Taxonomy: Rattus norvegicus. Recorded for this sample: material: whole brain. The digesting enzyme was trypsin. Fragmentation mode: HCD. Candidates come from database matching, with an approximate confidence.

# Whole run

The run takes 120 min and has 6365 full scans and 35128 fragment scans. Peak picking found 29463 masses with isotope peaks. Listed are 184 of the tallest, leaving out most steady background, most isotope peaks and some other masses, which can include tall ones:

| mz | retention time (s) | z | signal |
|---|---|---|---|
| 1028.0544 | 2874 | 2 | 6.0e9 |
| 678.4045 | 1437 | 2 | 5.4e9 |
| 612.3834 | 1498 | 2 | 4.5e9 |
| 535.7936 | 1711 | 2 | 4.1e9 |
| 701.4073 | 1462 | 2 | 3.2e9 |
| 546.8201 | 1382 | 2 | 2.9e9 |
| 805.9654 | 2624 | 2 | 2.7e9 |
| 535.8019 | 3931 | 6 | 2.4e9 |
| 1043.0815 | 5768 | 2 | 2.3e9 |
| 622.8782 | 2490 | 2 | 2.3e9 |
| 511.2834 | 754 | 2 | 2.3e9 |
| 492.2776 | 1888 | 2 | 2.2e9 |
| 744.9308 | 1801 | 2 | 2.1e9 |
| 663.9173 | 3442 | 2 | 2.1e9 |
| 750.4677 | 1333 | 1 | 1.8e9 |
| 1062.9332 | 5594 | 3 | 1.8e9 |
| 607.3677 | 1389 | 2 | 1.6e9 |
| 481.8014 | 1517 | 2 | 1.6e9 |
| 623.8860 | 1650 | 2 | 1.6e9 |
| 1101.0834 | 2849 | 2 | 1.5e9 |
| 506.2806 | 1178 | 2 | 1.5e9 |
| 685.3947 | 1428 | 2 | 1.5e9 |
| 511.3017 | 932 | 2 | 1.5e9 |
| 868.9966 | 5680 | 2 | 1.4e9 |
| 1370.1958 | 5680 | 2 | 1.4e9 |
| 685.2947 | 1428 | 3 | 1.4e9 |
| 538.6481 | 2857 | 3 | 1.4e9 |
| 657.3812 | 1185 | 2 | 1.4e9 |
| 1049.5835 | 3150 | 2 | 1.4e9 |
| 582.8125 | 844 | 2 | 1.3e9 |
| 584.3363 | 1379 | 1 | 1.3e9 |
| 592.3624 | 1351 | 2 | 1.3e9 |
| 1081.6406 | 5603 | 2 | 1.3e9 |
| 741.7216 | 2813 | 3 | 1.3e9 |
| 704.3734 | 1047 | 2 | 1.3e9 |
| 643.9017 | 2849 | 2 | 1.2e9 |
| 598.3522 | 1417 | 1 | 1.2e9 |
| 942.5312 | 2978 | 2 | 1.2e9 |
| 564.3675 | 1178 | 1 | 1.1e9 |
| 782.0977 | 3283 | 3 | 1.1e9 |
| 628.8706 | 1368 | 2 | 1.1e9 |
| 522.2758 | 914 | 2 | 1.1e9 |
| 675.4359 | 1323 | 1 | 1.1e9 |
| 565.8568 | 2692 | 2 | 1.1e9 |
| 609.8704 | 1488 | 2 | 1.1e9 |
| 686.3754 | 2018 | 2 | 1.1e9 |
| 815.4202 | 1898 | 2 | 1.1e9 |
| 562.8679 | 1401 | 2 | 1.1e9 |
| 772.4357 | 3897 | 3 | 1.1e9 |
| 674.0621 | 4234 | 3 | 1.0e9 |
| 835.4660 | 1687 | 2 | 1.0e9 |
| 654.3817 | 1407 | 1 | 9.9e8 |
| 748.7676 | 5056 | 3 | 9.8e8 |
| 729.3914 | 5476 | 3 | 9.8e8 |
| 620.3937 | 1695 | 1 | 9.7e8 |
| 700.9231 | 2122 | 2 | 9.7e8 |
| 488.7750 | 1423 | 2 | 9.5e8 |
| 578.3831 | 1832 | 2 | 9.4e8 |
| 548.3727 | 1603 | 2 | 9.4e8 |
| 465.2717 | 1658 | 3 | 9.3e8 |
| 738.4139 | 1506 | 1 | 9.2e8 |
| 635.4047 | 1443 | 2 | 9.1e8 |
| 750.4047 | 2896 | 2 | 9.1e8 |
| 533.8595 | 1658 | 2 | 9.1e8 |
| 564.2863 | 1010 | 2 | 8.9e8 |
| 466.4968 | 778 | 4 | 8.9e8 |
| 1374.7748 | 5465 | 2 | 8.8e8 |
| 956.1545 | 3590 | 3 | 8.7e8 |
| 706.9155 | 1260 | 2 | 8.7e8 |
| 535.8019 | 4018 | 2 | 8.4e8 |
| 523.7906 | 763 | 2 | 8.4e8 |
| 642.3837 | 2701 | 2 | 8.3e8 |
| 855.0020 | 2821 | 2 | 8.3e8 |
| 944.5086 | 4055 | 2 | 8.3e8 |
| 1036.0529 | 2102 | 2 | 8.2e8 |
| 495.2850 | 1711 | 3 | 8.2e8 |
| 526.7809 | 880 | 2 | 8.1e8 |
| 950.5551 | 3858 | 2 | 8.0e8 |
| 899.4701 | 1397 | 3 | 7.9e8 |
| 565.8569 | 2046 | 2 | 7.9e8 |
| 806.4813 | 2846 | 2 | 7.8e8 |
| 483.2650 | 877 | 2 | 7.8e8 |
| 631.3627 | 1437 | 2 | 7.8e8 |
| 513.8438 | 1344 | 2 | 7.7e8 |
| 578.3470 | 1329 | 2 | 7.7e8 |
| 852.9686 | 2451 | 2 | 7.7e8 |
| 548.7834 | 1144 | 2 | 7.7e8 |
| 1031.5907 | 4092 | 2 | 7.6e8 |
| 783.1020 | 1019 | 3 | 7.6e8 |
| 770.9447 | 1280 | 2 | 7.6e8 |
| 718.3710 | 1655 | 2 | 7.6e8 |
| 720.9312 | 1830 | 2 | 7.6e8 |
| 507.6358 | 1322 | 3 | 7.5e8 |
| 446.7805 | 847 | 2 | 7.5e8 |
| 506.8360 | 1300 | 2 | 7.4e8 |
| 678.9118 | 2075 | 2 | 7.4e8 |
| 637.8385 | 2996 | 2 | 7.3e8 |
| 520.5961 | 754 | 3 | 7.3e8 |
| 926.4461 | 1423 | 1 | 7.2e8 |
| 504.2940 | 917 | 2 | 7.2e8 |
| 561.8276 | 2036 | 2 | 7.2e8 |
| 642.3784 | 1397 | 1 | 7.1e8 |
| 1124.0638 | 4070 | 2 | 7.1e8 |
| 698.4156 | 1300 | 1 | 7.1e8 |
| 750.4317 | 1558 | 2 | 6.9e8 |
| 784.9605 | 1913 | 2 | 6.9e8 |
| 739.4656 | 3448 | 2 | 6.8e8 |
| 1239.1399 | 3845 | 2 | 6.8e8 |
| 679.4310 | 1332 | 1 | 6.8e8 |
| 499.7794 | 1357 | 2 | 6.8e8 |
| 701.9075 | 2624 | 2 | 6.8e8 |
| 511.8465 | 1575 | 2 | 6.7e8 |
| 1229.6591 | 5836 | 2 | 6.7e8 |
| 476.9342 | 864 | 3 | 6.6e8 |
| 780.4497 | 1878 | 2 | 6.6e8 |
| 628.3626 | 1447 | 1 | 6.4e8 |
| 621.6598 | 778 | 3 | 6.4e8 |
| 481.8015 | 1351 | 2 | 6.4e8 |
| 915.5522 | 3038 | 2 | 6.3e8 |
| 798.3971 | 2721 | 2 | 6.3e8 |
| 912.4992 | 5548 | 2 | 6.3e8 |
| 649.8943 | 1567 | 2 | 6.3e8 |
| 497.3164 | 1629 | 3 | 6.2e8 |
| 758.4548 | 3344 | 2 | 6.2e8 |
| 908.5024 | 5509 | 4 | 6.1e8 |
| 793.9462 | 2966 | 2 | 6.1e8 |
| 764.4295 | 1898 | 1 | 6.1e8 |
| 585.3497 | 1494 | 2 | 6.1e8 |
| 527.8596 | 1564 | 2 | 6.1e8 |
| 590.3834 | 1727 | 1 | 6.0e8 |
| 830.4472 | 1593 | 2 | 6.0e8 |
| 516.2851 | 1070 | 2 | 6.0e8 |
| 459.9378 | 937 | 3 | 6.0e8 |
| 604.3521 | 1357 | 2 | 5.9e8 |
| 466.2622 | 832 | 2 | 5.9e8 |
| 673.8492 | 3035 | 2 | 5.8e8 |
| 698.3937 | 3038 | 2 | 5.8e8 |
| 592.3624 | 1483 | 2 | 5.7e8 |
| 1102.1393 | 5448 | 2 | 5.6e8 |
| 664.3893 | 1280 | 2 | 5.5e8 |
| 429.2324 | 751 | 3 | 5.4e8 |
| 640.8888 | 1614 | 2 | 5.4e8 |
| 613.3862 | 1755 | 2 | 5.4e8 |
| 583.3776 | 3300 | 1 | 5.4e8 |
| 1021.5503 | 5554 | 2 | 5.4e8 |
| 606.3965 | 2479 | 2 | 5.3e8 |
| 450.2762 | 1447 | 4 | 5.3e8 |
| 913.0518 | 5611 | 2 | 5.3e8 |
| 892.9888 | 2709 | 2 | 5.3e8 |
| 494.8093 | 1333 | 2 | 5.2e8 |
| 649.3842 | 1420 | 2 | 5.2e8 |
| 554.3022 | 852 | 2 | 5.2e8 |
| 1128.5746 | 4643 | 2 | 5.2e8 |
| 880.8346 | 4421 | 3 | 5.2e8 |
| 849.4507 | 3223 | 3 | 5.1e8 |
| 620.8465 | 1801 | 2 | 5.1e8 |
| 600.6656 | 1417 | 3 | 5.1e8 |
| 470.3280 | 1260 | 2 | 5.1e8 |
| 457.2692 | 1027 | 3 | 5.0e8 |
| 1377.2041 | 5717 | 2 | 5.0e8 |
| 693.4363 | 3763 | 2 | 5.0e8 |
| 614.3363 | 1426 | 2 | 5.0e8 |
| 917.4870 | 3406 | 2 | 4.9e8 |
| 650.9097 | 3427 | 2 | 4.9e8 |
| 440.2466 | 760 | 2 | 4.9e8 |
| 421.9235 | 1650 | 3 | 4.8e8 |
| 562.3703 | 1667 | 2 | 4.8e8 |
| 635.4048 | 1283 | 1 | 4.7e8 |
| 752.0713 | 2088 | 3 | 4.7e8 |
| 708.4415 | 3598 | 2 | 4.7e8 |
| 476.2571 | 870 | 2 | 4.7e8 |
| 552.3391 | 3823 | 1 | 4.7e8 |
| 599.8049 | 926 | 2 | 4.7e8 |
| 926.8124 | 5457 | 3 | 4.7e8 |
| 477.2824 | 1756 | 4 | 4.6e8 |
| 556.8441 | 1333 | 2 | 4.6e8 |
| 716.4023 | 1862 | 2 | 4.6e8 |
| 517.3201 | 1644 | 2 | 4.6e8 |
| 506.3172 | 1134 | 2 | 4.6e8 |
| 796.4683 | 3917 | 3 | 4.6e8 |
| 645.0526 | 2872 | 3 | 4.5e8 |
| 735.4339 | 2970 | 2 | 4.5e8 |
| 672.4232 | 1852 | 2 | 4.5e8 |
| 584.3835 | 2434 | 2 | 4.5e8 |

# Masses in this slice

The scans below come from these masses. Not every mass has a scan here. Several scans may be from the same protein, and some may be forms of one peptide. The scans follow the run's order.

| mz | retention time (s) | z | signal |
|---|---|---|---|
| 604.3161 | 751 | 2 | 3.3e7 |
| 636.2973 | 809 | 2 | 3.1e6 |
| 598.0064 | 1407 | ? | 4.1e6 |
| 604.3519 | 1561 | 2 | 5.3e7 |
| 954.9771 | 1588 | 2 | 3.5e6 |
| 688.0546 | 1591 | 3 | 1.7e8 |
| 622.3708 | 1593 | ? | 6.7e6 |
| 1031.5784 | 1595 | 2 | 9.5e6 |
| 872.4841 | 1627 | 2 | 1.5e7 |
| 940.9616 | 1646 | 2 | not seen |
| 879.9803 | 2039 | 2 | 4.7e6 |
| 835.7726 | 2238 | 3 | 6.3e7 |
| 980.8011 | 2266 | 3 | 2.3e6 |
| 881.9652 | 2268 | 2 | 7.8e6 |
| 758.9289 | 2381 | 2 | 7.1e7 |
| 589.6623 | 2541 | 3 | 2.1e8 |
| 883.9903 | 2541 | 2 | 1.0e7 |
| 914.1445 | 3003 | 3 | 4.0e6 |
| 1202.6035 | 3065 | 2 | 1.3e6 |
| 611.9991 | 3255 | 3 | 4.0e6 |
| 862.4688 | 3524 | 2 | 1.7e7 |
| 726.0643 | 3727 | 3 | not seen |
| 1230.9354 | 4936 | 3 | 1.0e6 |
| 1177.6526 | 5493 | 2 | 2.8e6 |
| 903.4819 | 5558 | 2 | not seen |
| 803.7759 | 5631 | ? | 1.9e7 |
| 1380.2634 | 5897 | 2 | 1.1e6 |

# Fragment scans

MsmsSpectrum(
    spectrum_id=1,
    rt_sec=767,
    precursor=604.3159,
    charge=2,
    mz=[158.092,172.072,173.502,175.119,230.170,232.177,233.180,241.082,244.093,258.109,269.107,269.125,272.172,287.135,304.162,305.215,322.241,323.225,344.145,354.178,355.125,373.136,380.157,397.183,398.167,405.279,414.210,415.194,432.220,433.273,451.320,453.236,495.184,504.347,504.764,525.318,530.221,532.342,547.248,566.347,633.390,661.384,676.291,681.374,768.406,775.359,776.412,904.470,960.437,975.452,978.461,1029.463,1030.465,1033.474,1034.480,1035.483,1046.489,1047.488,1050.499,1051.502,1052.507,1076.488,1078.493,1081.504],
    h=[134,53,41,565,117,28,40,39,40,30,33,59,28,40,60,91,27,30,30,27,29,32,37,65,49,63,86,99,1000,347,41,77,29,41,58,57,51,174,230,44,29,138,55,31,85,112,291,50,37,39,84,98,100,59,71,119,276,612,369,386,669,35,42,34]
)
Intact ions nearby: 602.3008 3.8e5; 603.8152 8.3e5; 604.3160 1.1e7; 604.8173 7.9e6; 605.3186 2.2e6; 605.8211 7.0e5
Fragment assignments: {"158.092": "y1-NH3", "175.119": "y1", "244.093": "DQ internal", "258.109": "QE internal", "287.135": "y2-NH3", "304.162": "y2", "305.215": "whole tag", "344.145": "VED internal", "355.125": "EDQ-H2O internal", "373.136": "EDQ internal", "405.279": "a1", "414.210": "y3-H2O", "415.194": "y3-NH3", "432.220": "y3", "433.273": "b1", "504.347": "a2", "530.221": "y4-NH3", "532.342": "b2", "547.248": "y4", "633.390": "a3", "661.384": "b3", "676.291": "y5", "775.359": "y6", "776.412": "b4", "904.470": "b5"}
Suggested sequence: (tmtpro)-QVEDQER
Est. probability: 0.95

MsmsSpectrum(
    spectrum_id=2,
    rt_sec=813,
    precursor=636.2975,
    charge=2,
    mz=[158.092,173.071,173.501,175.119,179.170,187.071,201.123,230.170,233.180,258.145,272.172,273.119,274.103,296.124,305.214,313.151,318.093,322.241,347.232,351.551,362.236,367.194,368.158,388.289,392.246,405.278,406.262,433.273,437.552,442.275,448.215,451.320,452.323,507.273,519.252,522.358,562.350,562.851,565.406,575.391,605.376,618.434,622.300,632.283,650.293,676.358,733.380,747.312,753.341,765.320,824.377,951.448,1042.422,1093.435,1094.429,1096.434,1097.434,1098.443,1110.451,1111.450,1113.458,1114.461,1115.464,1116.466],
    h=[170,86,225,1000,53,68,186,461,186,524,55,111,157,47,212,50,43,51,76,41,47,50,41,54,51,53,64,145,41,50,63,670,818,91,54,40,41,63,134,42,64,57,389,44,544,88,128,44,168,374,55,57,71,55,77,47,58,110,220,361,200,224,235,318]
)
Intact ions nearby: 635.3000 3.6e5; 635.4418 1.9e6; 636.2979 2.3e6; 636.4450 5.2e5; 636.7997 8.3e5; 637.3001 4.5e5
Fragment assignments: {"158.092": "y1-NH3", "175.119": "y1", "273.119": "y2-NH3", "274.103": "SAD internal", "305.214": "whole tag", "392.246": "b1", "448.215": "y4", "507.273": "b2", "519.252": "y5", "622.300": "b3", "632.283": "y6-H2O", "650.293": "y6", "747.312": "y7-H2O", "753.341": "b4", "765.320": "y7", "824.377": "b5"}
Suggested sequence: (tmtpro)-SDDMASADR
Est. probability: 0.99

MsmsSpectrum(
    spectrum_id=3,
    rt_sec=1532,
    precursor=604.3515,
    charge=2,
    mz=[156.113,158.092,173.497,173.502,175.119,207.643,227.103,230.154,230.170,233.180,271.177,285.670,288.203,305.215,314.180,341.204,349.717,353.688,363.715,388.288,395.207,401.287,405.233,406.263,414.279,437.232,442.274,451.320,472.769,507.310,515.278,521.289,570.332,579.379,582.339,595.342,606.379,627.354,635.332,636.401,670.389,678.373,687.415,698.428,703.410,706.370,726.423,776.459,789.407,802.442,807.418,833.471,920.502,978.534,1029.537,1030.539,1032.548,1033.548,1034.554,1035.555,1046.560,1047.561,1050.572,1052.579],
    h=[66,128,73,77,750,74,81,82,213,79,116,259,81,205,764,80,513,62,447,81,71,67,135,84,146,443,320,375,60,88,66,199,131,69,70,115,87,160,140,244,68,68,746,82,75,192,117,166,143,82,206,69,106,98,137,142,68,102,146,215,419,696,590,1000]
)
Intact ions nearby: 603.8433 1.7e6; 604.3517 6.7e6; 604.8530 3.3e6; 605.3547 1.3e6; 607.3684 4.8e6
Fragment assignments: {"158.092": "y1-NH3", "175.119": "y1", "271.177": "y2-NH3", "288.203": "y2", "305.215": "whole tag", "401.287": "y3", "406.263": "b1", "521.289": "b2", "595.342": "parent-H2O^2+", "635.332": "b3", "670.389": "y6-NH3", "678.373": "a4", "687.415": "y6", "706.370": "b4", "789.407": "b5-H2O", "802.442": "y7", "807.418": "b5", "920.502": "b6"}
Suggested sequence: (tmtpro)-TDNATLLR
Est. probability: 0.99

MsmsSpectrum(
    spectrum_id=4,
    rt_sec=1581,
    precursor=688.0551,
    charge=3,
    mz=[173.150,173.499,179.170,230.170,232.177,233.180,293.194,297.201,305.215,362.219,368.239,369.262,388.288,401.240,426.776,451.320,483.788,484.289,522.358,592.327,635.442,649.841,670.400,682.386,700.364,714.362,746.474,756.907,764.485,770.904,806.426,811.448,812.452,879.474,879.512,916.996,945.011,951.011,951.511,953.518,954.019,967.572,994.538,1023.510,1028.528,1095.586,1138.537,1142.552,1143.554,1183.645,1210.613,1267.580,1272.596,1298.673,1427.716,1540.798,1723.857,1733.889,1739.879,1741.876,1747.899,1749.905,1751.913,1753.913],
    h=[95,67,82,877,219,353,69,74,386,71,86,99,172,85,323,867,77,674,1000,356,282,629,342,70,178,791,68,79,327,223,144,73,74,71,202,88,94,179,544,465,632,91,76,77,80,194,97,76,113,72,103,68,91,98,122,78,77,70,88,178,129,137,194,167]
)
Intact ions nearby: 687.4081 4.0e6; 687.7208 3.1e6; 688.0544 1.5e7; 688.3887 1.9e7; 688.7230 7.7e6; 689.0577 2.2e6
Fragment assignments: {"305.215": "whole tag", "369.262": "b1^2+", "426.776": "b2^2+", "451.320": "y1", "484.289": "b3^2+", "522.358": "y2", "592.327": "b5^2+", "635.442": "y3", "649.841": "b6^2+", "682.386": "parent-NH3^3+", "714.362": "b7^2+", "746.474": "y4-H2O", "764.485": "y4", "770.904": "b8^2+", "806.426": "b9^2+", "879.512": "y5", "967.572": "b3", "994.538": "y6", "1095.586": "y7", "1183.645": "b5", "1210.613": "y8", "1298.673": "b6", "1427.716": "b7", "1540.798": "b8"}
Suggested sequence: (tmtpro)-K(tmtpro)DDTDDEIAK(tmtpro)
Est. probability: 0.99

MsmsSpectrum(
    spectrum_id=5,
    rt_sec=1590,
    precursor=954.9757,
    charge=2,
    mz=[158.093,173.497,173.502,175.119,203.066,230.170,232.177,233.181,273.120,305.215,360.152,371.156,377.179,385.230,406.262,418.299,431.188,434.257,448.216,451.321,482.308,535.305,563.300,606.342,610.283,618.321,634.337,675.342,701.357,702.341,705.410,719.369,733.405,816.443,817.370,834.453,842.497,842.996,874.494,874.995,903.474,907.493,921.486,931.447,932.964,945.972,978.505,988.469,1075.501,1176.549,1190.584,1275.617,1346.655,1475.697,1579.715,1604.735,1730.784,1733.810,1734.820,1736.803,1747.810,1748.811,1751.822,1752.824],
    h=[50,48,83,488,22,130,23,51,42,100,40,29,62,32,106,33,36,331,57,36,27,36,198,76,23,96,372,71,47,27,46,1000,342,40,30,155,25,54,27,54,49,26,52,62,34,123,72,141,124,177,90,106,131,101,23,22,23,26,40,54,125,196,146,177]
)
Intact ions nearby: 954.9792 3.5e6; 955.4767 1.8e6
Fragment assignments: {"158.093": "y1-NH3", "175.119": "y1", "203.066": "SD internal", "273.120": "y2-NH3", "305.215": "whole tag", "360.152": "y3-NH3", "371.156": "GPDT internal", "377.179": "y3", "406.262": "a1", "431.188": "y4-NH3", "434.257": "b1", "448.216": "y4", "535.305": "a2", "563.300": "b2", "606.342": "a3", "618.321": "y6", "634.337": "b3", "701.357": "y7-H2O", "702.341": "y7-NH3", "705.410": "a4", "719.369": "y7", "733.405": "b4", "816.443": "b5-H2O", "817.370": "y8-NH3", "834.453": "b5", "903.474": "b6-H2O", "921.486": "b6", "931.447": "y9", "945.972": "parent-H2O^2+", "978.505": "b7", "988.469": "y10", "1075.501": "y11", "1176.549": "y12", "1190.584": "b9", "1275.617": "y13", "1346.655": "y14", "1475.697": "y15"}
Suggested sequence: (tmtpro)-EEAVTSGPDTGLASDR
Est. probability: 0.99

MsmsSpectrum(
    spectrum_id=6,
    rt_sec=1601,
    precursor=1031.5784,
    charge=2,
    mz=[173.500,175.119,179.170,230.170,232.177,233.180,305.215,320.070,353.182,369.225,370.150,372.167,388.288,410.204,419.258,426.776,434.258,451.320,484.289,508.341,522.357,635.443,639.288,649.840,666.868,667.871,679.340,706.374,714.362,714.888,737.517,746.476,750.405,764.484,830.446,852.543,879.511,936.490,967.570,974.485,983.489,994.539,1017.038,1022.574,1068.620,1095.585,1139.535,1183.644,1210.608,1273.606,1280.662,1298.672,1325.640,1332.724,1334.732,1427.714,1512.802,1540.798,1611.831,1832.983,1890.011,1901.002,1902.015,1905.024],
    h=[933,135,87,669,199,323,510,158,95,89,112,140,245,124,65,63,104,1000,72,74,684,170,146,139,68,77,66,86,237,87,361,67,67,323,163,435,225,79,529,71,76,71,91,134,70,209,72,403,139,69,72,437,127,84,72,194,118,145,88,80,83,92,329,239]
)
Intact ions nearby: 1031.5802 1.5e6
Same neutral mass as scan 4, in a different charge state and at about the same time. The peaks in common include scan 4's y1, y2, y3, y4, y5, y6, y7 and y8.
Fragment assignments: {"305.215": "whole tag", "451.320": "y1", "522.357": "y2", "635.443": "y3", "649.840": "b6^2+", "714.362": "b7^2+", "737.517": "b1", "746.476": "y4-H2O", "764.484": "y4", "852.543": "b2", "879.511": "y5", "967.570": "b3", "994.539": "y6", "1022.574": "parent-H2O^2+", "1068.620": "b4", "1095.585": "y7", "1183.644": "b5", "1210.608": "y8", "1280.662": "b6-H2O", "1298.672": "b6", "1325.640": "y9", "1427.714": "b7", "1512.802": "a8", "1540.798": "b8", "1611.831": "b9"}
Suggested sequence: (tmtpro)-K(tmtpro)DDTDDEIAK(tmtpro)
Est. probability: 0.99

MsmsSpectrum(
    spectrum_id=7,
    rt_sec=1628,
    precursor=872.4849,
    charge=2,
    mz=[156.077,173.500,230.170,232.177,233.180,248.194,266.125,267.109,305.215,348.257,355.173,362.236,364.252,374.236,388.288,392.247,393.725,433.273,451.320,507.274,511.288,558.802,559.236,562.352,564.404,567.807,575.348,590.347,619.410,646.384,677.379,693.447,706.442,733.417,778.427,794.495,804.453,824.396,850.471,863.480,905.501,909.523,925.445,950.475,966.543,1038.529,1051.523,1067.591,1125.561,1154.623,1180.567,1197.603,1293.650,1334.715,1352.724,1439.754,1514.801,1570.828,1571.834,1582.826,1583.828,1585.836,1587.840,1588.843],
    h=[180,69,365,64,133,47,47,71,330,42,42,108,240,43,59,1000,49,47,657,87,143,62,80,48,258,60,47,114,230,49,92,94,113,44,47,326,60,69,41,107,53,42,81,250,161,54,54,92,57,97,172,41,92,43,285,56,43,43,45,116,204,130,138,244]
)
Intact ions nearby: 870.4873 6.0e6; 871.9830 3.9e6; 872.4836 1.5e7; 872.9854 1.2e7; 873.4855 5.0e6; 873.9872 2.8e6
Fragment assignments: {"305.215": "whole tag", "364.252": "a1", "392.247": "b1", "451.320": "y1", "559.236": "PTSTGD internal", "562.352": "a3", "564.404": "y2", "590.347": "b3", "677.379": "b4", "693.447": "y3", "778.427": "b5", "794.495": "y4", "863.480": "parent-H2O^2+", "909.523": "y5", "950.475": "b7", "966.543": "y6", "1051.523": "b8", "1067.591": "y7", "1154.623": "y8", "1180.567": "b9", "1293.650": "b10", "1334.715": "y10-H2O", "1352.724": "y10"}
Suggested sequence: (tmtpro)-SPTSTGDTELK(tmtpro)
Est. probability: 0.99

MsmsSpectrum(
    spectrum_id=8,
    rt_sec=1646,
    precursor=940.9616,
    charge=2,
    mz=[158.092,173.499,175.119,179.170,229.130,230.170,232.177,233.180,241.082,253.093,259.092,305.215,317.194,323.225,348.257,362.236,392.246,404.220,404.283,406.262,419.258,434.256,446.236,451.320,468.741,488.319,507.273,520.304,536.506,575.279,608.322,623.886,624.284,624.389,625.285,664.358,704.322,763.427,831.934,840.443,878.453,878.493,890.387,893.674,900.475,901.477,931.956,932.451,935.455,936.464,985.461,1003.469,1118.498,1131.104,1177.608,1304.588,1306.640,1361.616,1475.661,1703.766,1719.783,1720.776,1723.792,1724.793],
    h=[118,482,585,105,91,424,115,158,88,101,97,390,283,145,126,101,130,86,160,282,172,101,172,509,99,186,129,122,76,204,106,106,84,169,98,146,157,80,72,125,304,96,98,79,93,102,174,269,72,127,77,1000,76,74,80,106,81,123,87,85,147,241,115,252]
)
Fragment assignments: {"158.092": "y1-NH3", "175.119": "y1", "229.130": "y2-NH3", "241.082": "EE-H2O internal", "259.092": "EE internal", "305.215": "whole tag", "317.194": "y3", "406.262": "b1", "446.236": "y4", "520.304": "b2", "575.279": "y5", "664.358": "b4", "704.322": "y6", "763.427": "b5", "878.453": "b6", "890.387": "y8", "931.956": "parent-H2O^2+", "932.451": "parent-NH3^2+", "985.461": "y9-H2O", "1003.469": "y9", "1118.498": "y10", "1177.608": "b9", "1304.588": "y12", "1306.640": "b10", "1361.616": "y13", "1475.661": "y14"}
Suggested sequence: (tmtpro)-TNGSVDLGEEEEAAR
Est. probability: 0.99

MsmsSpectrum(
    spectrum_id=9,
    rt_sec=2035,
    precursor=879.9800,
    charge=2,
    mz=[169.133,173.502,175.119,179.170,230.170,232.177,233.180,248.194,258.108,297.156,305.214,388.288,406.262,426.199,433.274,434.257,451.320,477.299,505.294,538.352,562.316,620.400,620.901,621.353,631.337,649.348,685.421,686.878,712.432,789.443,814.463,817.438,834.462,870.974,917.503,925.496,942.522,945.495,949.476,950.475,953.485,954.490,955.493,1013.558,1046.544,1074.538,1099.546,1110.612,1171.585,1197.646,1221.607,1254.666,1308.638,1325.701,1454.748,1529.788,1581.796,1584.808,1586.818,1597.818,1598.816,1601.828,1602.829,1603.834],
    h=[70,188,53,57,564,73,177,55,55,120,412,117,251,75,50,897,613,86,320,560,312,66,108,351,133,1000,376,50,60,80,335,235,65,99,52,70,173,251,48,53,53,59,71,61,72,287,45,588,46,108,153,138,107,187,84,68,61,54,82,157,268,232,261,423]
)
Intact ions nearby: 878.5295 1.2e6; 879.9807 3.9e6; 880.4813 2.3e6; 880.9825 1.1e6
Fragment assignments: {"258.108": "QE internal", "297.156": "PAQ internal", "305.214": "whole tag", "406.262": "a1", "426.199": "PAQE internal", "434.257": "b1", "451.320": "y1", "477.299": "a2", "505.294": "b2", "538.352": "y2", "562.316": "b3", "621.353": "a4", "631.337": "b4-H2O", "649.348": "b4", "685.421": "y3", "789.443": "a6", "814.463": "y4", "817.438": "b6", "870.974": "parent-H2O^2+", "917.503": "a7", "925.496": "y5-NH3", "942.522": "y5", "945.495": "b7", "1013.558": "y6", "1046.544": "a8", "1074.538": "b8", "1110.612": "y7", "1197.646": "y8", "1221.607": "b9", "1254.666": "y9", "1308.638": "b10", "1325.701": "y10"}
Suggested sequence: (tmtpro)-EAGSPAQEFSK(tmtpro)
Est. probability: 0.99

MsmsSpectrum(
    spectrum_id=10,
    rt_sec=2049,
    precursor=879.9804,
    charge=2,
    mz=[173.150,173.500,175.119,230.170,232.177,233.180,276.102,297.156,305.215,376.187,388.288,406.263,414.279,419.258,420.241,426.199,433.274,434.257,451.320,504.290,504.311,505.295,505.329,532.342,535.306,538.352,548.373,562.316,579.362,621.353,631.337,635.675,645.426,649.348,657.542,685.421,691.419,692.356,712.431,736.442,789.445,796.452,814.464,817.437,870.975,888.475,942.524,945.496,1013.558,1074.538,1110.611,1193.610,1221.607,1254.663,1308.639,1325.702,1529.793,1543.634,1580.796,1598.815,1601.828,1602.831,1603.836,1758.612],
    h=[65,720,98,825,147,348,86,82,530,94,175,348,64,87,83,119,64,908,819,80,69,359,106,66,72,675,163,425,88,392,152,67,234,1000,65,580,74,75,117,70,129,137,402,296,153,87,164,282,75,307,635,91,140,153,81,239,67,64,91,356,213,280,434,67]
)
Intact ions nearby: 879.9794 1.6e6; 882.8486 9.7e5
The same precursor as scan 9 and at about the same time. Recurring here: scan 9's y2, y3, y4, y5, y6, y7, y9 and y10.
Fragment assignments: {"297.156": "PAQ internal", "305.215": "whole tag", "406.263": "a1", "426.199": "PAQE internal", "434.257": "b1", "451.320": "y1", "505.295": "b2", "538.352": "y2", "562.316": "b3", "621.353": "a4", "631.337": "b4-H2O", "649.348": "b4", "685.421": "y3", "789.445": "a6", "796.452": "y4-H2O", "814.464": "y4", "817.437": "b6", "870.975": "parent-H2O^2+", "942.524": "y5", "945.496": "b7", "1013.558": "y6", "1074.538": "b8", "1110.611": "y7", "1193.610": "a9", "1221.607": "b9", "1254.663": "y9", "1308.639": "b10", "1325.702": "y10"}
Suggested sequence: (tmtpro)-EAGSPAQEFSK(tmtpro)
Est. probability: 0.99

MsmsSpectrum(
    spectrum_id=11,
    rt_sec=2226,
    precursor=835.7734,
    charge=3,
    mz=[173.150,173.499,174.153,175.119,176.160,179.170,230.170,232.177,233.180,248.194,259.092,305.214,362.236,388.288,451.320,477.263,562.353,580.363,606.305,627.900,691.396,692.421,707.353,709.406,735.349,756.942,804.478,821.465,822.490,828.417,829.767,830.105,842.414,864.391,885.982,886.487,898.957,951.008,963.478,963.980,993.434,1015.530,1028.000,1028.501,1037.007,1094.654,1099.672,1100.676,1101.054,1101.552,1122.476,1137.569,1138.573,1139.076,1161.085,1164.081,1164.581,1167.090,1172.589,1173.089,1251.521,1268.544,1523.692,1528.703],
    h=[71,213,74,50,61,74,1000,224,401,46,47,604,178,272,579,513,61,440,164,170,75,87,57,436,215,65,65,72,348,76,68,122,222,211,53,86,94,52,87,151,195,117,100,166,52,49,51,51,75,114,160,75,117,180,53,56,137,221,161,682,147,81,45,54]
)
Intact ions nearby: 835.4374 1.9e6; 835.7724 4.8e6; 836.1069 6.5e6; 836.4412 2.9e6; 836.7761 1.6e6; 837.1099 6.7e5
Fragment assignments: {"259.092": "EE internal", "305.214": "whole tag", "362.236": "b1", "451.320": "y1", "477.263": "b2", "562.353": "y2-H2O", "580.363": "y2", "606.305": "b3", "627.900": "y5^2+", "691.396": "y3-H2O", "692.421": "y6^2+", "707.353": "a4", "709.406": "y3", "735.349": "b4", "756.942": "y7^2+", "804.478": "y4-H2O", "821.465": "y8^2+", "822.490": "y4", "829.767": "parent-H2O^3+", "830.105": "parent-NH3^3+", "842.414": "b9^2+", "864.391": "b5", "885.982": "y9^2+", "886.487": "y9^2+ M+1", "898.957": "b10^2+", "963.478": "b11^2+", "963.980": "b11^2+ M+1", "993.434": "b6", "1028.000": "b12^2+", "1028.501": "b12^2+ M+1", "1122.476": "b7", "1251.521": "b8"}
Suggested sequence: (tmtpro)-GDEEEEEEK(tmtpro)LEEK(tmtpro)
Est. probability: 0.99

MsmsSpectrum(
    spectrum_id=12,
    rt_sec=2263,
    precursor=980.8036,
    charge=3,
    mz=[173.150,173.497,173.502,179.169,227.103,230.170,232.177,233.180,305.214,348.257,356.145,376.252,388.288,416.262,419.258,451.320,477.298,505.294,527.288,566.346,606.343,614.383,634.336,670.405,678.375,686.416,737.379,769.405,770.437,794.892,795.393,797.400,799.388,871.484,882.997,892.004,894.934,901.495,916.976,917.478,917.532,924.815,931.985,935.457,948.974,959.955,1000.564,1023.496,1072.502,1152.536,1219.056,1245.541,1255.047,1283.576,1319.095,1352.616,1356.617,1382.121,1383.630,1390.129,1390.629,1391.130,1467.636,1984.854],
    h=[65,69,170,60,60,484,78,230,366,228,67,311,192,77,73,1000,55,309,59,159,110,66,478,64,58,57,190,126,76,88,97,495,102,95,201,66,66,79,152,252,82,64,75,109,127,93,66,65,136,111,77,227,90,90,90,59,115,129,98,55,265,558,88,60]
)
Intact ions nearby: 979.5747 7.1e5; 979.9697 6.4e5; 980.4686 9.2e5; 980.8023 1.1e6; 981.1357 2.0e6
Fragment assignments: {"227.103": "PE internal", "305.214": "whole tag", "348.257": "a1", "356.145": "PEE internal", "376.252": "b1", "451.320": "y1", "477.298": "a2", "505.294": "b2", "566.346": "y2", "606.343": "a3", "634.336": "b3", "737.379": "y10^2+", "769.405": "a4", "770.437": "y4", "794.892": "y11^2+", "795.393": "y11^2+ M+1", "797.400": "b4", "871.484": "y5", "894.934": "y13^2+", "1023.496": "b6", "1072.502": "y16^2+", "1152.536": "b7", "1245.541": "b19^2+", "1352.616": "b9", "1467.636": "b10"}
Suggested sequence: (tmtpro)-AEEYPEEAEDREESTTGFDK(tmtpro)
Est. probability: 0.99

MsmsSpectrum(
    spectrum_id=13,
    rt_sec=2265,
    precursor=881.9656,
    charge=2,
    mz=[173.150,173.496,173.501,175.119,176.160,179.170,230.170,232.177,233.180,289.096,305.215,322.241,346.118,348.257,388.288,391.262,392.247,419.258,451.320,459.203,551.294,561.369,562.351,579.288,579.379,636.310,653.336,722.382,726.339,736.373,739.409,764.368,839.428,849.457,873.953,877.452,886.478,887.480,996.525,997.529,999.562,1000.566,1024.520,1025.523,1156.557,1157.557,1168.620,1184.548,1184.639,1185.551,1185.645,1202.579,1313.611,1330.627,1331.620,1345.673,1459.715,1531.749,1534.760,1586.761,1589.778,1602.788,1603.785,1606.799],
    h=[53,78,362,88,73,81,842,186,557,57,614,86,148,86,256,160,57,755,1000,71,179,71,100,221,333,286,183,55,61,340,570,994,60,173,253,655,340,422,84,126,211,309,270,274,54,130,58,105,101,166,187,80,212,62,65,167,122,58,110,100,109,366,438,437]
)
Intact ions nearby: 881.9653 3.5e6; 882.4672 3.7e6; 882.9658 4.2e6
Fragment assignments: {"289.096": "C(cam)Q internal", "305.215": "whole tag", "346.118": "C(cam)GQ internal", "391.262": "a1", "419.258": "b1", "451.320": "y1", "459.203": "C(cam)GQL internal", "551.294": "a2", "561.369": "y2-H2O", "562.351": "y2-NH3", "579.288": "b2", "579.379": "y2", "636.310": "b3", "722.382": "y3-NH3", "736.373": "a4", "739.409": "y3", "764.368": "b4", "849.457": "a5", "877.452": "b5", "886.478": "y4", "996.525": "a6", "999.562": "y5", "1024.520": "b6", "1025.523": "b6 M+1", "1156.557": "a7", "1184.548": "b7", "1184.639": "y7"}
Suggested sequence: (tmtpro)-NC(cam)GQLFC(cam)QK(tmtpro)
Est. probability: 0.99

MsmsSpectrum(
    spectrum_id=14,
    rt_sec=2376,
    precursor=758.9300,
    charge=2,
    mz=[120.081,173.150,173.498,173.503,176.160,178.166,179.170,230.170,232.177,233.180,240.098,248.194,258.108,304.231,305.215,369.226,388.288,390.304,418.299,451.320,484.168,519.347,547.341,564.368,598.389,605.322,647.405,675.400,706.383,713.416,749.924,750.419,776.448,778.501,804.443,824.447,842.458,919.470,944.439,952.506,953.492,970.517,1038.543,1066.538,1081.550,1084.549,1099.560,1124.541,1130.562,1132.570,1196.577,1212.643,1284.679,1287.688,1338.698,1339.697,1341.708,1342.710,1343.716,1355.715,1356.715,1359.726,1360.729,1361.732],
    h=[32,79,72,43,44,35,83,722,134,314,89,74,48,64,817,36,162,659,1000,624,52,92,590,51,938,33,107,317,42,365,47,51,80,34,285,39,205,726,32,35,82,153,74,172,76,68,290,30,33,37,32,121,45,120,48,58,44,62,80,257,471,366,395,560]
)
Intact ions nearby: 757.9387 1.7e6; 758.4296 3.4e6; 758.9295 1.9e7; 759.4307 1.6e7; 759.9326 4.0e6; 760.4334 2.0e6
Fragment assignments: {"120.081": "imm(F)", "240.098": "EQ-H2O internal", "258.108": "EQ internal", "305.215": "whole tag", "390.304": "a1", "418.299": "b1", "451.320": "y1", "519.347": "a2", "547.341": "b2", "598.389": "y2", "647.405": "a3", "675.400": "b3", "713.416": "y3", "749.924": "parent-H2O^2+", "750.419": "parent-NH3^2+", "776.448": "a4", "804.443": "b4", "824.447": "y4-H2O", "842.458": "y4", "919.470": "b5", "952.506": "y5-H2O", "953.492": "y5-NH3", "970.517": "y5", "1038.543": "a6", "1066.538": "b6", "1081.550": "y6-H2O", "1099.560": "y6"}
Suggested sequence: (tmtpro)-IEQEDFK(tmtpro)
Est. probability: 0.99

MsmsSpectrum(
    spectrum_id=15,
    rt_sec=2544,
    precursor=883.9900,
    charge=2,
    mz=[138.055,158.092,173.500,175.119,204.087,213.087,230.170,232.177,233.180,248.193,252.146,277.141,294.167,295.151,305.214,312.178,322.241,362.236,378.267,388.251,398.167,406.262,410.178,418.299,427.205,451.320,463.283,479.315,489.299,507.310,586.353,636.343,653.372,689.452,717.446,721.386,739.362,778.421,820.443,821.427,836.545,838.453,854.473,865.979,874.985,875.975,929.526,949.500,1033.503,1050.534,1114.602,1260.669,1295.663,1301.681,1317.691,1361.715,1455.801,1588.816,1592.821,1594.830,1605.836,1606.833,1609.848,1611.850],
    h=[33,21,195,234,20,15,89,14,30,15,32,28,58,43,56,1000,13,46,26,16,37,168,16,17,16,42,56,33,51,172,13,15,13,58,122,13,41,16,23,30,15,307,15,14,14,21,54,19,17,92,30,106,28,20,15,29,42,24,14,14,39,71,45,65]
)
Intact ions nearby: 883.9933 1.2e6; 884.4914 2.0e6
Fragment assignments: {"158.092": "y1-NH3", "175.119": "y1", "213.087": "PD internal", "294.167": "y2-H2O", "295.151": "y2-NH3", "305.214": "whole tag", "312.178": "y2", "378.267": "a1", "398.167": "PDGQ internal", "406.262": "b1", "410.178": "y3-NH3", "427.205": "y3", "479.315": "a2", "489.299": "b2-H2O", "507.310": "b2", "586.353": "b3-H2O", "636.343": "y5-NH3", "653.372": "y5", "689.452": "a4", "717.446": "b4", "820.443": "y7-H2O", "821.427": "y7-NH3", "838.453": "y7", "874.985": "parent-H2O^2+", "929.526": "b6", "1033.503": "y9-NH3", "1050.534": "y9", "1114.602": "b8", "1260.669": "y11", "1361.715": "y12", "1455.801": "b11"}
Suggested sequence: (tmtpro)-TTPLPDGQILDHR
Est. probability: 0.99

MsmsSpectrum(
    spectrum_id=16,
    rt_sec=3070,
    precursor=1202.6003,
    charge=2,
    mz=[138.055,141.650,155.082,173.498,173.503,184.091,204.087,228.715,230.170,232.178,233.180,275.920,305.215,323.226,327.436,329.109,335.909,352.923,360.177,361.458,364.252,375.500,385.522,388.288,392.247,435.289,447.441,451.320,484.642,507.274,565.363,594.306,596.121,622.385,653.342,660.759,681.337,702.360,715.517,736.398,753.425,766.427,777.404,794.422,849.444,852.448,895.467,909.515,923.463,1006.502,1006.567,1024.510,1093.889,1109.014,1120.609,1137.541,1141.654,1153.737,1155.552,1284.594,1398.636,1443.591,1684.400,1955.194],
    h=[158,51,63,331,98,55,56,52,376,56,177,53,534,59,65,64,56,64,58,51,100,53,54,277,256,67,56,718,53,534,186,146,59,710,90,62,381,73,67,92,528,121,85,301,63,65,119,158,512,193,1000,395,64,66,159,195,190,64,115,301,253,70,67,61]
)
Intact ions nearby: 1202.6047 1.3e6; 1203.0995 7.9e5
Fragment assignments: {"155.082": "PG internal", "305.215": "whole tag", "364.252": "a1", "392.247": "b1", "451.320": "y1", "507.274": "b2", "565.363": "y2", "594.306": "b3", "622.385": "y3", "653.342": "a4", "681.337": "b4", "736.398": "y4-NH3", "753.425": "y4", "766.427": "a5", "794.422": "b5", "895.467": "a6", "909.515": "y6", "923.463": "b6", "1006.502": "b7-H2O", "1006.567": "y7", "1024.510": "b7", "1120.609": "y8", "1137.541": "b8-H2O", "1155.552": "b8", "1284.594": "b9", "1398.636": "b10"}
Suggested sequence: (tmtpro)-SDSSLETMENPGVMGNK(tmtpro)
Est. probability: 0.99

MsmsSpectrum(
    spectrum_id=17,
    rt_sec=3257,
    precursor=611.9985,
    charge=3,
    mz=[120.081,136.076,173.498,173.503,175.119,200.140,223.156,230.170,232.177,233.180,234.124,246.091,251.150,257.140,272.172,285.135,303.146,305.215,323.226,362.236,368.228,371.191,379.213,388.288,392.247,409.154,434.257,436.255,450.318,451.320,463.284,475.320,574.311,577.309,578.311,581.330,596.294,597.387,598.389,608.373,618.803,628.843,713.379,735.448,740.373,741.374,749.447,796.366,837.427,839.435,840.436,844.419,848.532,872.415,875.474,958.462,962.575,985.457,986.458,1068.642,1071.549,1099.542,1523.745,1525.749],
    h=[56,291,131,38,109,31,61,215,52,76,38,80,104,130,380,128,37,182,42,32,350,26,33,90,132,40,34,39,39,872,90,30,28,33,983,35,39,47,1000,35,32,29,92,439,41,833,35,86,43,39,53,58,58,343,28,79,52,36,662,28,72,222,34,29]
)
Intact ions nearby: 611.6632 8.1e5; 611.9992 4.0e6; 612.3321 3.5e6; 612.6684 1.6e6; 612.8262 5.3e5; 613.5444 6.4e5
Fragment assignments: {"120.081": "imm(F)", "136.076": "imm(Y)", "223.156": "LH-CO internal", "246.091": "MN internal", "251.150": "LH internal", "257.140": "HF-CO internal", "285.135": "HF internal", "305.215": "whole tag", "368.228": "y3^2+", "392.247": "b1", "409.154": "YMN internal", "451.320": "y1", "463.284": "b2", "578.311": "b3", "598.389": "y2", "618.803": "b8^2+", "628.843": "y7^2+", "713.379": "a4", "735.448": "y3", "741.374": "b4", "844.419": "a5", "848.532": "y4", "872.415": "b5", "958.462": "a6", "962.575": "y5", "986.458": "b6", "1071.549": "a7", "1099.542": "b7"}
Suggested sequence: (tmtpro)-SADYMNLHFK(tmtpro)
Est. probability: 0.99

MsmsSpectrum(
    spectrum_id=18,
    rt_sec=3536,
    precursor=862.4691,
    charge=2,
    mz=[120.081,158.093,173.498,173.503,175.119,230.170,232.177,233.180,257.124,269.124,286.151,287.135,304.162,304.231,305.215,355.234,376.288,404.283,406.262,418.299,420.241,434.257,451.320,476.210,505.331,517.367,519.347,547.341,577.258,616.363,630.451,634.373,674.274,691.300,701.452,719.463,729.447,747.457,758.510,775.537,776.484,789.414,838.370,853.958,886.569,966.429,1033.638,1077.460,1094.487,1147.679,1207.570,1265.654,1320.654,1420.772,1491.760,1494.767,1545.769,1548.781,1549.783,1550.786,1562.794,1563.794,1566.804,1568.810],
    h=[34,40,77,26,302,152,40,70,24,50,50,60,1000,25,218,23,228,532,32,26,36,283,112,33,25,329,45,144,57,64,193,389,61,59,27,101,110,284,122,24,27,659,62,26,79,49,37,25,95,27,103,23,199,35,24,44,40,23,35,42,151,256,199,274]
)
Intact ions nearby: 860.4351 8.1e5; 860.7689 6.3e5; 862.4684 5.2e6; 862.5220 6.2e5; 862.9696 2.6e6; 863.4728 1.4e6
Fragment assignments: {"120.081": "imm(F)", "158.093": "y1-NH3", "175.119": "y1", "257.124": "QQ internal", "286.151": "y2-H2O", "287.135": "y2-NH3", "304.162": "y2", "305.215": "whole tag", "355.234": "LLQ internal", "376.288": "a1", "404.283": "b1", "476.210": "y4", "517.367": "b2", "577.258": "y5", "630.451": "b3", "674.274": "y6-NH3", "691.300": "y6", "758.510": "b4", "838.370": "y7", "853.958": "parent-NH3^2+", "886.569": "b5", "966.429": "y8", "1033.638": "b6", "1077.460": "y9-NH3", "1094.487": "y9", "1147.679": "b7", "1207.570": "y10", "1320.654": "y11", "1420.772": "b10"}
Suggested sequence: (tmtpro)-VLLQQFNTGDER
Est. probability: 0.99

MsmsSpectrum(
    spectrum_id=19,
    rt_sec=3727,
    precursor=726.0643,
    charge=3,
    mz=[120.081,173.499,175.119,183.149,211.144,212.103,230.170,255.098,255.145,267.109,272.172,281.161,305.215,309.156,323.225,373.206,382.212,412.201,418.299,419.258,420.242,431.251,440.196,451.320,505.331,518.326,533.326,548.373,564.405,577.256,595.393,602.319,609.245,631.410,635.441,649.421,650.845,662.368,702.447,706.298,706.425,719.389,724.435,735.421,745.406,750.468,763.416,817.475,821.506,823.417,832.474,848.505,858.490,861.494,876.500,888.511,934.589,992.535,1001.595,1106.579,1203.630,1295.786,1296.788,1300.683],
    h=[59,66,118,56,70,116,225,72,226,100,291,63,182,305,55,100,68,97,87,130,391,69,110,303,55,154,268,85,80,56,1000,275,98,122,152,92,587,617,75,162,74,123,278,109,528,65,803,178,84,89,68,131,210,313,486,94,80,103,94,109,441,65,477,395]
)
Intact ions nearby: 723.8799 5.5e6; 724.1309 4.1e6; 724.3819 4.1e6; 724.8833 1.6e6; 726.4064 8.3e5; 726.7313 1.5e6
Fragment assignments: {"175.119": "y1", "183.149": "LP-CO internal", "211.144": "LP internal", "212.103": "PN internal", "255.145": "y2-NH3", "267.109": "HE internal", "272.172": "y2", "305.215": "whole tag", "309.156": "PPN internal", "420.242": "b1", "431.251": "y7^2+", "440.196": "PPNM internal", "505.331": "a2", "533.326": "b2", "577.256": "PPNMH internal", "595.393": "y5", "602.319": "y10^2+", "609.245": "PNMHE internal", "650.845": "y11^2+", "662.368": "b3", "706.298": "PPNMHE internal", "706.425": "y6-H2O", "724.435": "y6", "735.421": "a4", "745.406": "b4-H2O", "763.416": "b4", "848.505": "a5", "858.490": "b5-H2O", "861.494": "y7", "876.500": "b5", "992.535": "y8", "1106.579": "y9", "1203.630": "y10", "1300.683": "y11"}
Suggested sequence: (tmtpro)-DIETLPPNMHEPIIPR
Est. probability: 0.99
Probable second peptide in the scan: (tmtpro)-NVLADALK(tmtpro) (2+), giving y1 451.320, b2 518.326, y2 564.405, b3 631.410, y3 635.441, b4 702.447, y4 750.468, b5 817.475, y5 821.506, b6 888.511, y6 934.589, b7 1001.595

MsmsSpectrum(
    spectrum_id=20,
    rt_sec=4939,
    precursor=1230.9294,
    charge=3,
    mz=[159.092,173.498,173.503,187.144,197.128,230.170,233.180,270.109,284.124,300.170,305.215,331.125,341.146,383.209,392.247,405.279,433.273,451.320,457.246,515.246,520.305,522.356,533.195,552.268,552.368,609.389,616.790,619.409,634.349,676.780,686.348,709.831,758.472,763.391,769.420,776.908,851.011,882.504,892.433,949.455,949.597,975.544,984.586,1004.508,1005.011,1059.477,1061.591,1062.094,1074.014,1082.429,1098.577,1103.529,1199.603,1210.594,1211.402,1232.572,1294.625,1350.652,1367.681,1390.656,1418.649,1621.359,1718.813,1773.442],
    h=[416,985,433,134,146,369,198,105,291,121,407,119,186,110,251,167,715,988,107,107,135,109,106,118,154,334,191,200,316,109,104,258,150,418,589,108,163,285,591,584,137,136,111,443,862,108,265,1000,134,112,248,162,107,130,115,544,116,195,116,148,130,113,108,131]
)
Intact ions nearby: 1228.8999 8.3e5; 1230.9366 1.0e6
Fragment assignments: {"159.092": "imm(W)", "284.124": "EGP internal", "300.170": "WL internal", "305.215": "whole tag", "331.125": "SNE internal", "341.146": "EGPG internal", "405.279": "a1", "433.273": "b1", "451.320": "y1", "520.305": "b2", "552.368": "y2", "609.389": "y3", "634.349": "b3", "763.391": "b4", "769.420": "y4", "882.504": "y5", "892.433": "b5", "949.455": "b6", "1098.577": "y7", "1103.529": "b8", "1232.572": "b9", "1294.625": "y20^2+", "1367.681": "y10-CH4SO", "1390.656": "a10", "1418.649": "b10"}
Suggested sequence: (tmtpro)-QSNEEGPGEWLTLDSQAIM(ox)ADSEIC(cam)GTK(tmtpro)
Est. probability: 0.99

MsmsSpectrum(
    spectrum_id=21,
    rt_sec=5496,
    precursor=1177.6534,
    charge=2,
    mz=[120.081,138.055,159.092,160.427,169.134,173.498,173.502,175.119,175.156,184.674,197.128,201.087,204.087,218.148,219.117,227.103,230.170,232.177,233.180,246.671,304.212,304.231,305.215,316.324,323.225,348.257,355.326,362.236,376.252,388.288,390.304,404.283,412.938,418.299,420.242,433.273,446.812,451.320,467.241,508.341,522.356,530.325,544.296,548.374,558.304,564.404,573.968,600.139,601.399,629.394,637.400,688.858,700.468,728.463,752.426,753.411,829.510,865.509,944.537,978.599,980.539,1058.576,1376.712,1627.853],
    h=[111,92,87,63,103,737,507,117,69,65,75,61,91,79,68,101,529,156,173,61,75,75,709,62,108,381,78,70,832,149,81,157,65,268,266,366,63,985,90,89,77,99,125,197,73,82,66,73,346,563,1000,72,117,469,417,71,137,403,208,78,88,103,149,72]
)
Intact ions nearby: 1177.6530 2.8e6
Fragment assignments: {"120.081": "imm(F)", "159.092": "imm(W)", "169.134": "PV-CO internal", "197.128": "PV internal", "305.215": "whole tag", "348.257": "a1", "376.252": "b1", "433.273": "b2", "451.320": "y1", "530.325": "b3", "601.399": "a4", "629.394": "b4", "637.400": "y2", "700.468": "a5", "728.463": "b5", "752.426": "y3", "829.510": "b6", "865.509": "y4", "944.537": "b7", "978.599": "y5", "1058.576": "b8", "1376.712": "b11"}
Suggested sequence: (tmtpro)-AGPVVTDNGNFILDWK(tmtpro)
Est. probability: 0.99

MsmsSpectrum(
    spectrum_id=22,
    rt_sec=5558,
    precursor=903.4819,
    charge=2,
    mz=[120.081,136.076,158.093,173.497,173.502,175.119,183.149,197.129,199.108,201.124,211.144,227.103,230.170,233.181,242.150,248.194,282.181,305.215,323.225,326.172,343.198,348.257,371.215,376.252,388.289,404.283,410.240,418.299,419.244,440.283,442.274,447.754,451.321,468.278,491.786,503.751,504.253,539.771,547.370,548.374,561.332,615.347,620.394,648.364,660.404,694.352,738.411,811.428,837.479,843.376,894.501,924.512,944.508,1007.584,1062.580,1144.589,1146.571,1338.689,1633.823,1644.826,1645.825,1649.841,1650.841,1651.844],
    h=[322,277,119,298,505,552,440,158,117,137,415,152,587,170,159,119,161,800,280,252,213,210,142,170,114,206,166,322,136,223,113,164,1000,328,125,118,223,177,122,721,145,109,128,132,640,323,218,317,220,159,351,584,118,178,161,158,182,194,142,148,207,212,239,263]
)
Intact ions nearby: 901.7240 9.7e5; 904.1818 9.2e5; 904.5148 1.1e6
Fragment assignments: {"120.081": "imm(F)", "136.076": "imm(Y)", "158.093": "y1-NH3", "175.119": "y1", "305.215": "whole tag", "440.283": "a1", "468.278": "b1", "561.332": "y5", "615.347": "b2", "660.404": "y6", "944.508": "b5", "1062.580": "y10", "1146.571": "b7", "1338.689": "y12"}
Suggested sequence: (tmtpro)-YFETVSDVLSSVR
Est. probability: 0.99
Probable second peptide in the scan: (tmtpro)-FTANVGIQIVGDDLTVTNPK(tmtpro) (3+), giving y1 451.321, y2 548.374, b4 738.411, b5 837.479, b6 894.501, b7 1007.584

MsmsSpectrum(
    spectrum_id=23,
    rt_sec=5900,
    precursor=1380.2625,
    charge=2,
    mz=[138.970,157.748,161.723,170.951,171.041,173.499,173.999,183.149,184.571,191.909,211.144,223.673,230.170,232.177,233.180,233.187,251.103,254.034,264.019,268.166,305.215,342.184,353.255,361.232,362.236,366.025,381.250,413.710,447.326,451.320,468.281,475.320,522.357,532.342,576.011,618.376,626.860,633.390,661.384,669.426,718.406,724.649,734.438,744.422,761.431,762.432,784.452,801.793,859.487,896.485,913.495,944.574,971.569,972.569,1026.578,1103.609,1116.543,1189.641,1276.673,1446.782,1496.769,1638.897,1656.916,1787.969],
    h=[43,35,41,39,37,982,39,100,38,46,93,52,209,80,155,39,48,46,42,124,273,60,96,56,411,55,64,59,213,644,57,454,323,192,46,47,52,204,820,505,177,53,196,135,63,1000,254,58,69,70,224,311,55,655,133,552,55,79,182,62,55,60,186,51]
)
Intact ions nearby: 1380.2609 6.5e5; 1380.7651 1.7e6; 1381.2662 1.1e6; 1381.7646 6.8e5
Fragment assignments: {"183.149": "PI-CO internal", "211.144": "PI internal", "251.103": "SY internal", "268.166": "PLG internal", "305.215": "whole tag", "342.184": "PIM internal", "362.236": "b1", "381.250": "PLGI internal", "447.326": "a2", "451.320": "y1", "468.281": "PLGIS internal", "475.320": "b2", "522.357": "y2", "532.342": "b3", "633.390": "a4", "661.384": "b4", "669.426": "y3", "734.438": "a5", "744.422": "b5-H2O", "762.432": "b5", "784.452": "y4", "859.487": "b6", "913.495": "y5", "944.574": "a7", "972.569": "b7", "1026.578": "y6", "1103.609": "b8", "1189.641": "y7", "1276.673": "y8", "1446.782": "y10", "1638.897": "y12-H2O", "1656.916": "y12", "1787.969": "y13"}
Suggested sequence: (tmtpro)-GIGETPIMPLGISYIEDFAK(tmtpro)
Est. probability: 0.99

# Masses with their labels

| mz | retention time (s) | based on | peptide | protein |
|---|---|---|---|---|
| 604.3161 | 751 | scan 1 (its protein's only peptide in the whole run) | (tmtpro)-QVEDQER | Dgkq (rests on one peptide) |
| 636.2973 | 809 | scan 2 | (tmtpro)-SDDMASADR | Camkv |
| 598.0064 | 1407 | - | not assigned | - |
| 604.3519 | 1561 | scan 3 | (tmtpro)-TDNATLLR | Wdfy3 |
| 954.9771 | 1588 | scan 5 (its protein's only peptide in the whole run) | (tmtpro)-EEAVTSGPDTGLASDR | Scrib (rests on one peptide) |
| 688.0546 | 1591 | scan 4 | (tmtpro)-K(tmtpro)DDTDDEIAK(tmtpro) | Canx |
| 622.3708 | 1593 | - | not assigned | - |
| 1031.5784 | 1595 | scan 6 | (tmtpro)-K(tmtpro)DDTDDEIAK(tmtpro) | Canx |
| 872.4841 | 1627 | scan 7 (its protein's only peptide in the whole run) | (tmtpro)-SPTSTGDTELK(tmtpro) | Mark4 (rests on one peptide) |
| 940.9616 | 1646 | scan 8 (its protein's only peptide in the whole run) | (tmtpro)-TNGSVDLGEEEEAAR | Mpp1 (rests on one peptide) |
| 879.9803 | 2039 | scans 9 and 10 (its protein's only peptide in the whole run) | (tmtpro)-EAGSPAQEFSK(tmtpro) | Prrc2b (rests on one peptide) |
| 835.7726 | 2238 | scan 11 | (tmtpro)-GDEEEEEEK(tmtpro)LEEK(tmtpro) | Canx |
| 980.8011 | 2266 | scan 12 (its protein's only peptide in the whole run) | (tmtpro)-AEEYPEEAEDREESTTGFDK(tmtpro) | Thrap3 (rests on one peptide) |
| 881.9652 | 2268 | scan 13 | (tmtpro)-NC(cam)GQLFC(cam)QK(tmtpro) | Wdfy3 |
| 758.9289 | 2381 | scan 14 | (tmtpro)-IEQEDFK(tmtpro) | Rapgef4 |
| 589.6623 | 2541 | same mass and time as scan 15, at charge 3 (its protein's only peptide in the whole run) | (tmtpro)-TTPLPDGQILDHR | Itpka (rests on one peptide) |
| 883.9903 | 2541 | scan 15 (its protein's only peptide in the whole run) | (tmtpro)-TTPLPDGQILDHR | Itpka (rests on one peptide) |
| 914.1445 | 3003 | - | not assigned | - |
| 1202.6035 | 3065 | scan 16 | (tmtpro)-SDSSLETMENPGVMGNK(tmtpro) | Inpp5f |
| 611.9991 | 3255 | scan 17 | (tmtpro)-SADYMNLHFK(tmtpro) | Unc13a (or a close relative) |
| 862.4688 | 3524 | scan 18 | (tmtpro)-VLLQQFNTGDER | Rapgef4 |
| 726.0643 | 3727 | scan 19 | (tmtpro)-DIETLPPNMHEPIIPR | Wdfy3 |
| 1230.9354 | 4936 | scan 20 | (tmtpro)-QSNEEGPGEWLTLDSQAIM(ox)ADSEIC(cam)GTK(tmtpro) | Unc13a |
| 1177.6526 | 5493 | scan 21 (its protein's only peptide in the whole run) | (tmtpro)-AGPVVTDNGNFILDWK(tmtpro) | Rpia (rests on one peptide) |
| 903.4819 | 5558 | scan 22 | (tmtpro)-YFETVSDVLSSVR | Cog2 |
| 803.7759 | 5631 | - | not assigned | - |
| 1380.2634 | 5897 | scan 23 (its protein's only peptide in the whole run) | (tmtpro)-GIGETPIMPLGISYIEDFAK(tmtpro) | Slco1a4 (or a close relative) (rests on one peptide) |

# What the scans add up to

- Scans 3, 13 and 19: 3 peptides of WD repeat and FYVE domain-containing protein 3 (Wdfy3, A0A8I6A7K7). These scans cover residues 2522-2529, 2579-2594 and 3477-3485 of its 3525 residues.
- Scans 4, 6 and 11: 2 peptides of Calnexin (Canx, P35565). These scans cover residues 91-100 and 538-550 of its 591 residues.
- Scans 14 and 18: 2 peptides of Rap guanine nucleotide exchange factor 4 (Rapgef4, D3KR63). These scans cover residues 138-144 and 646-657 of its 1011 residues.
- Scans 17 and 20: 2 peptides of Protein unc-13 homolog A (Unc13a, Q62768). These scans cover residues 87-114 and 1123-1132 of its 1735 residues. 1 of the peptides could also come from a close relative.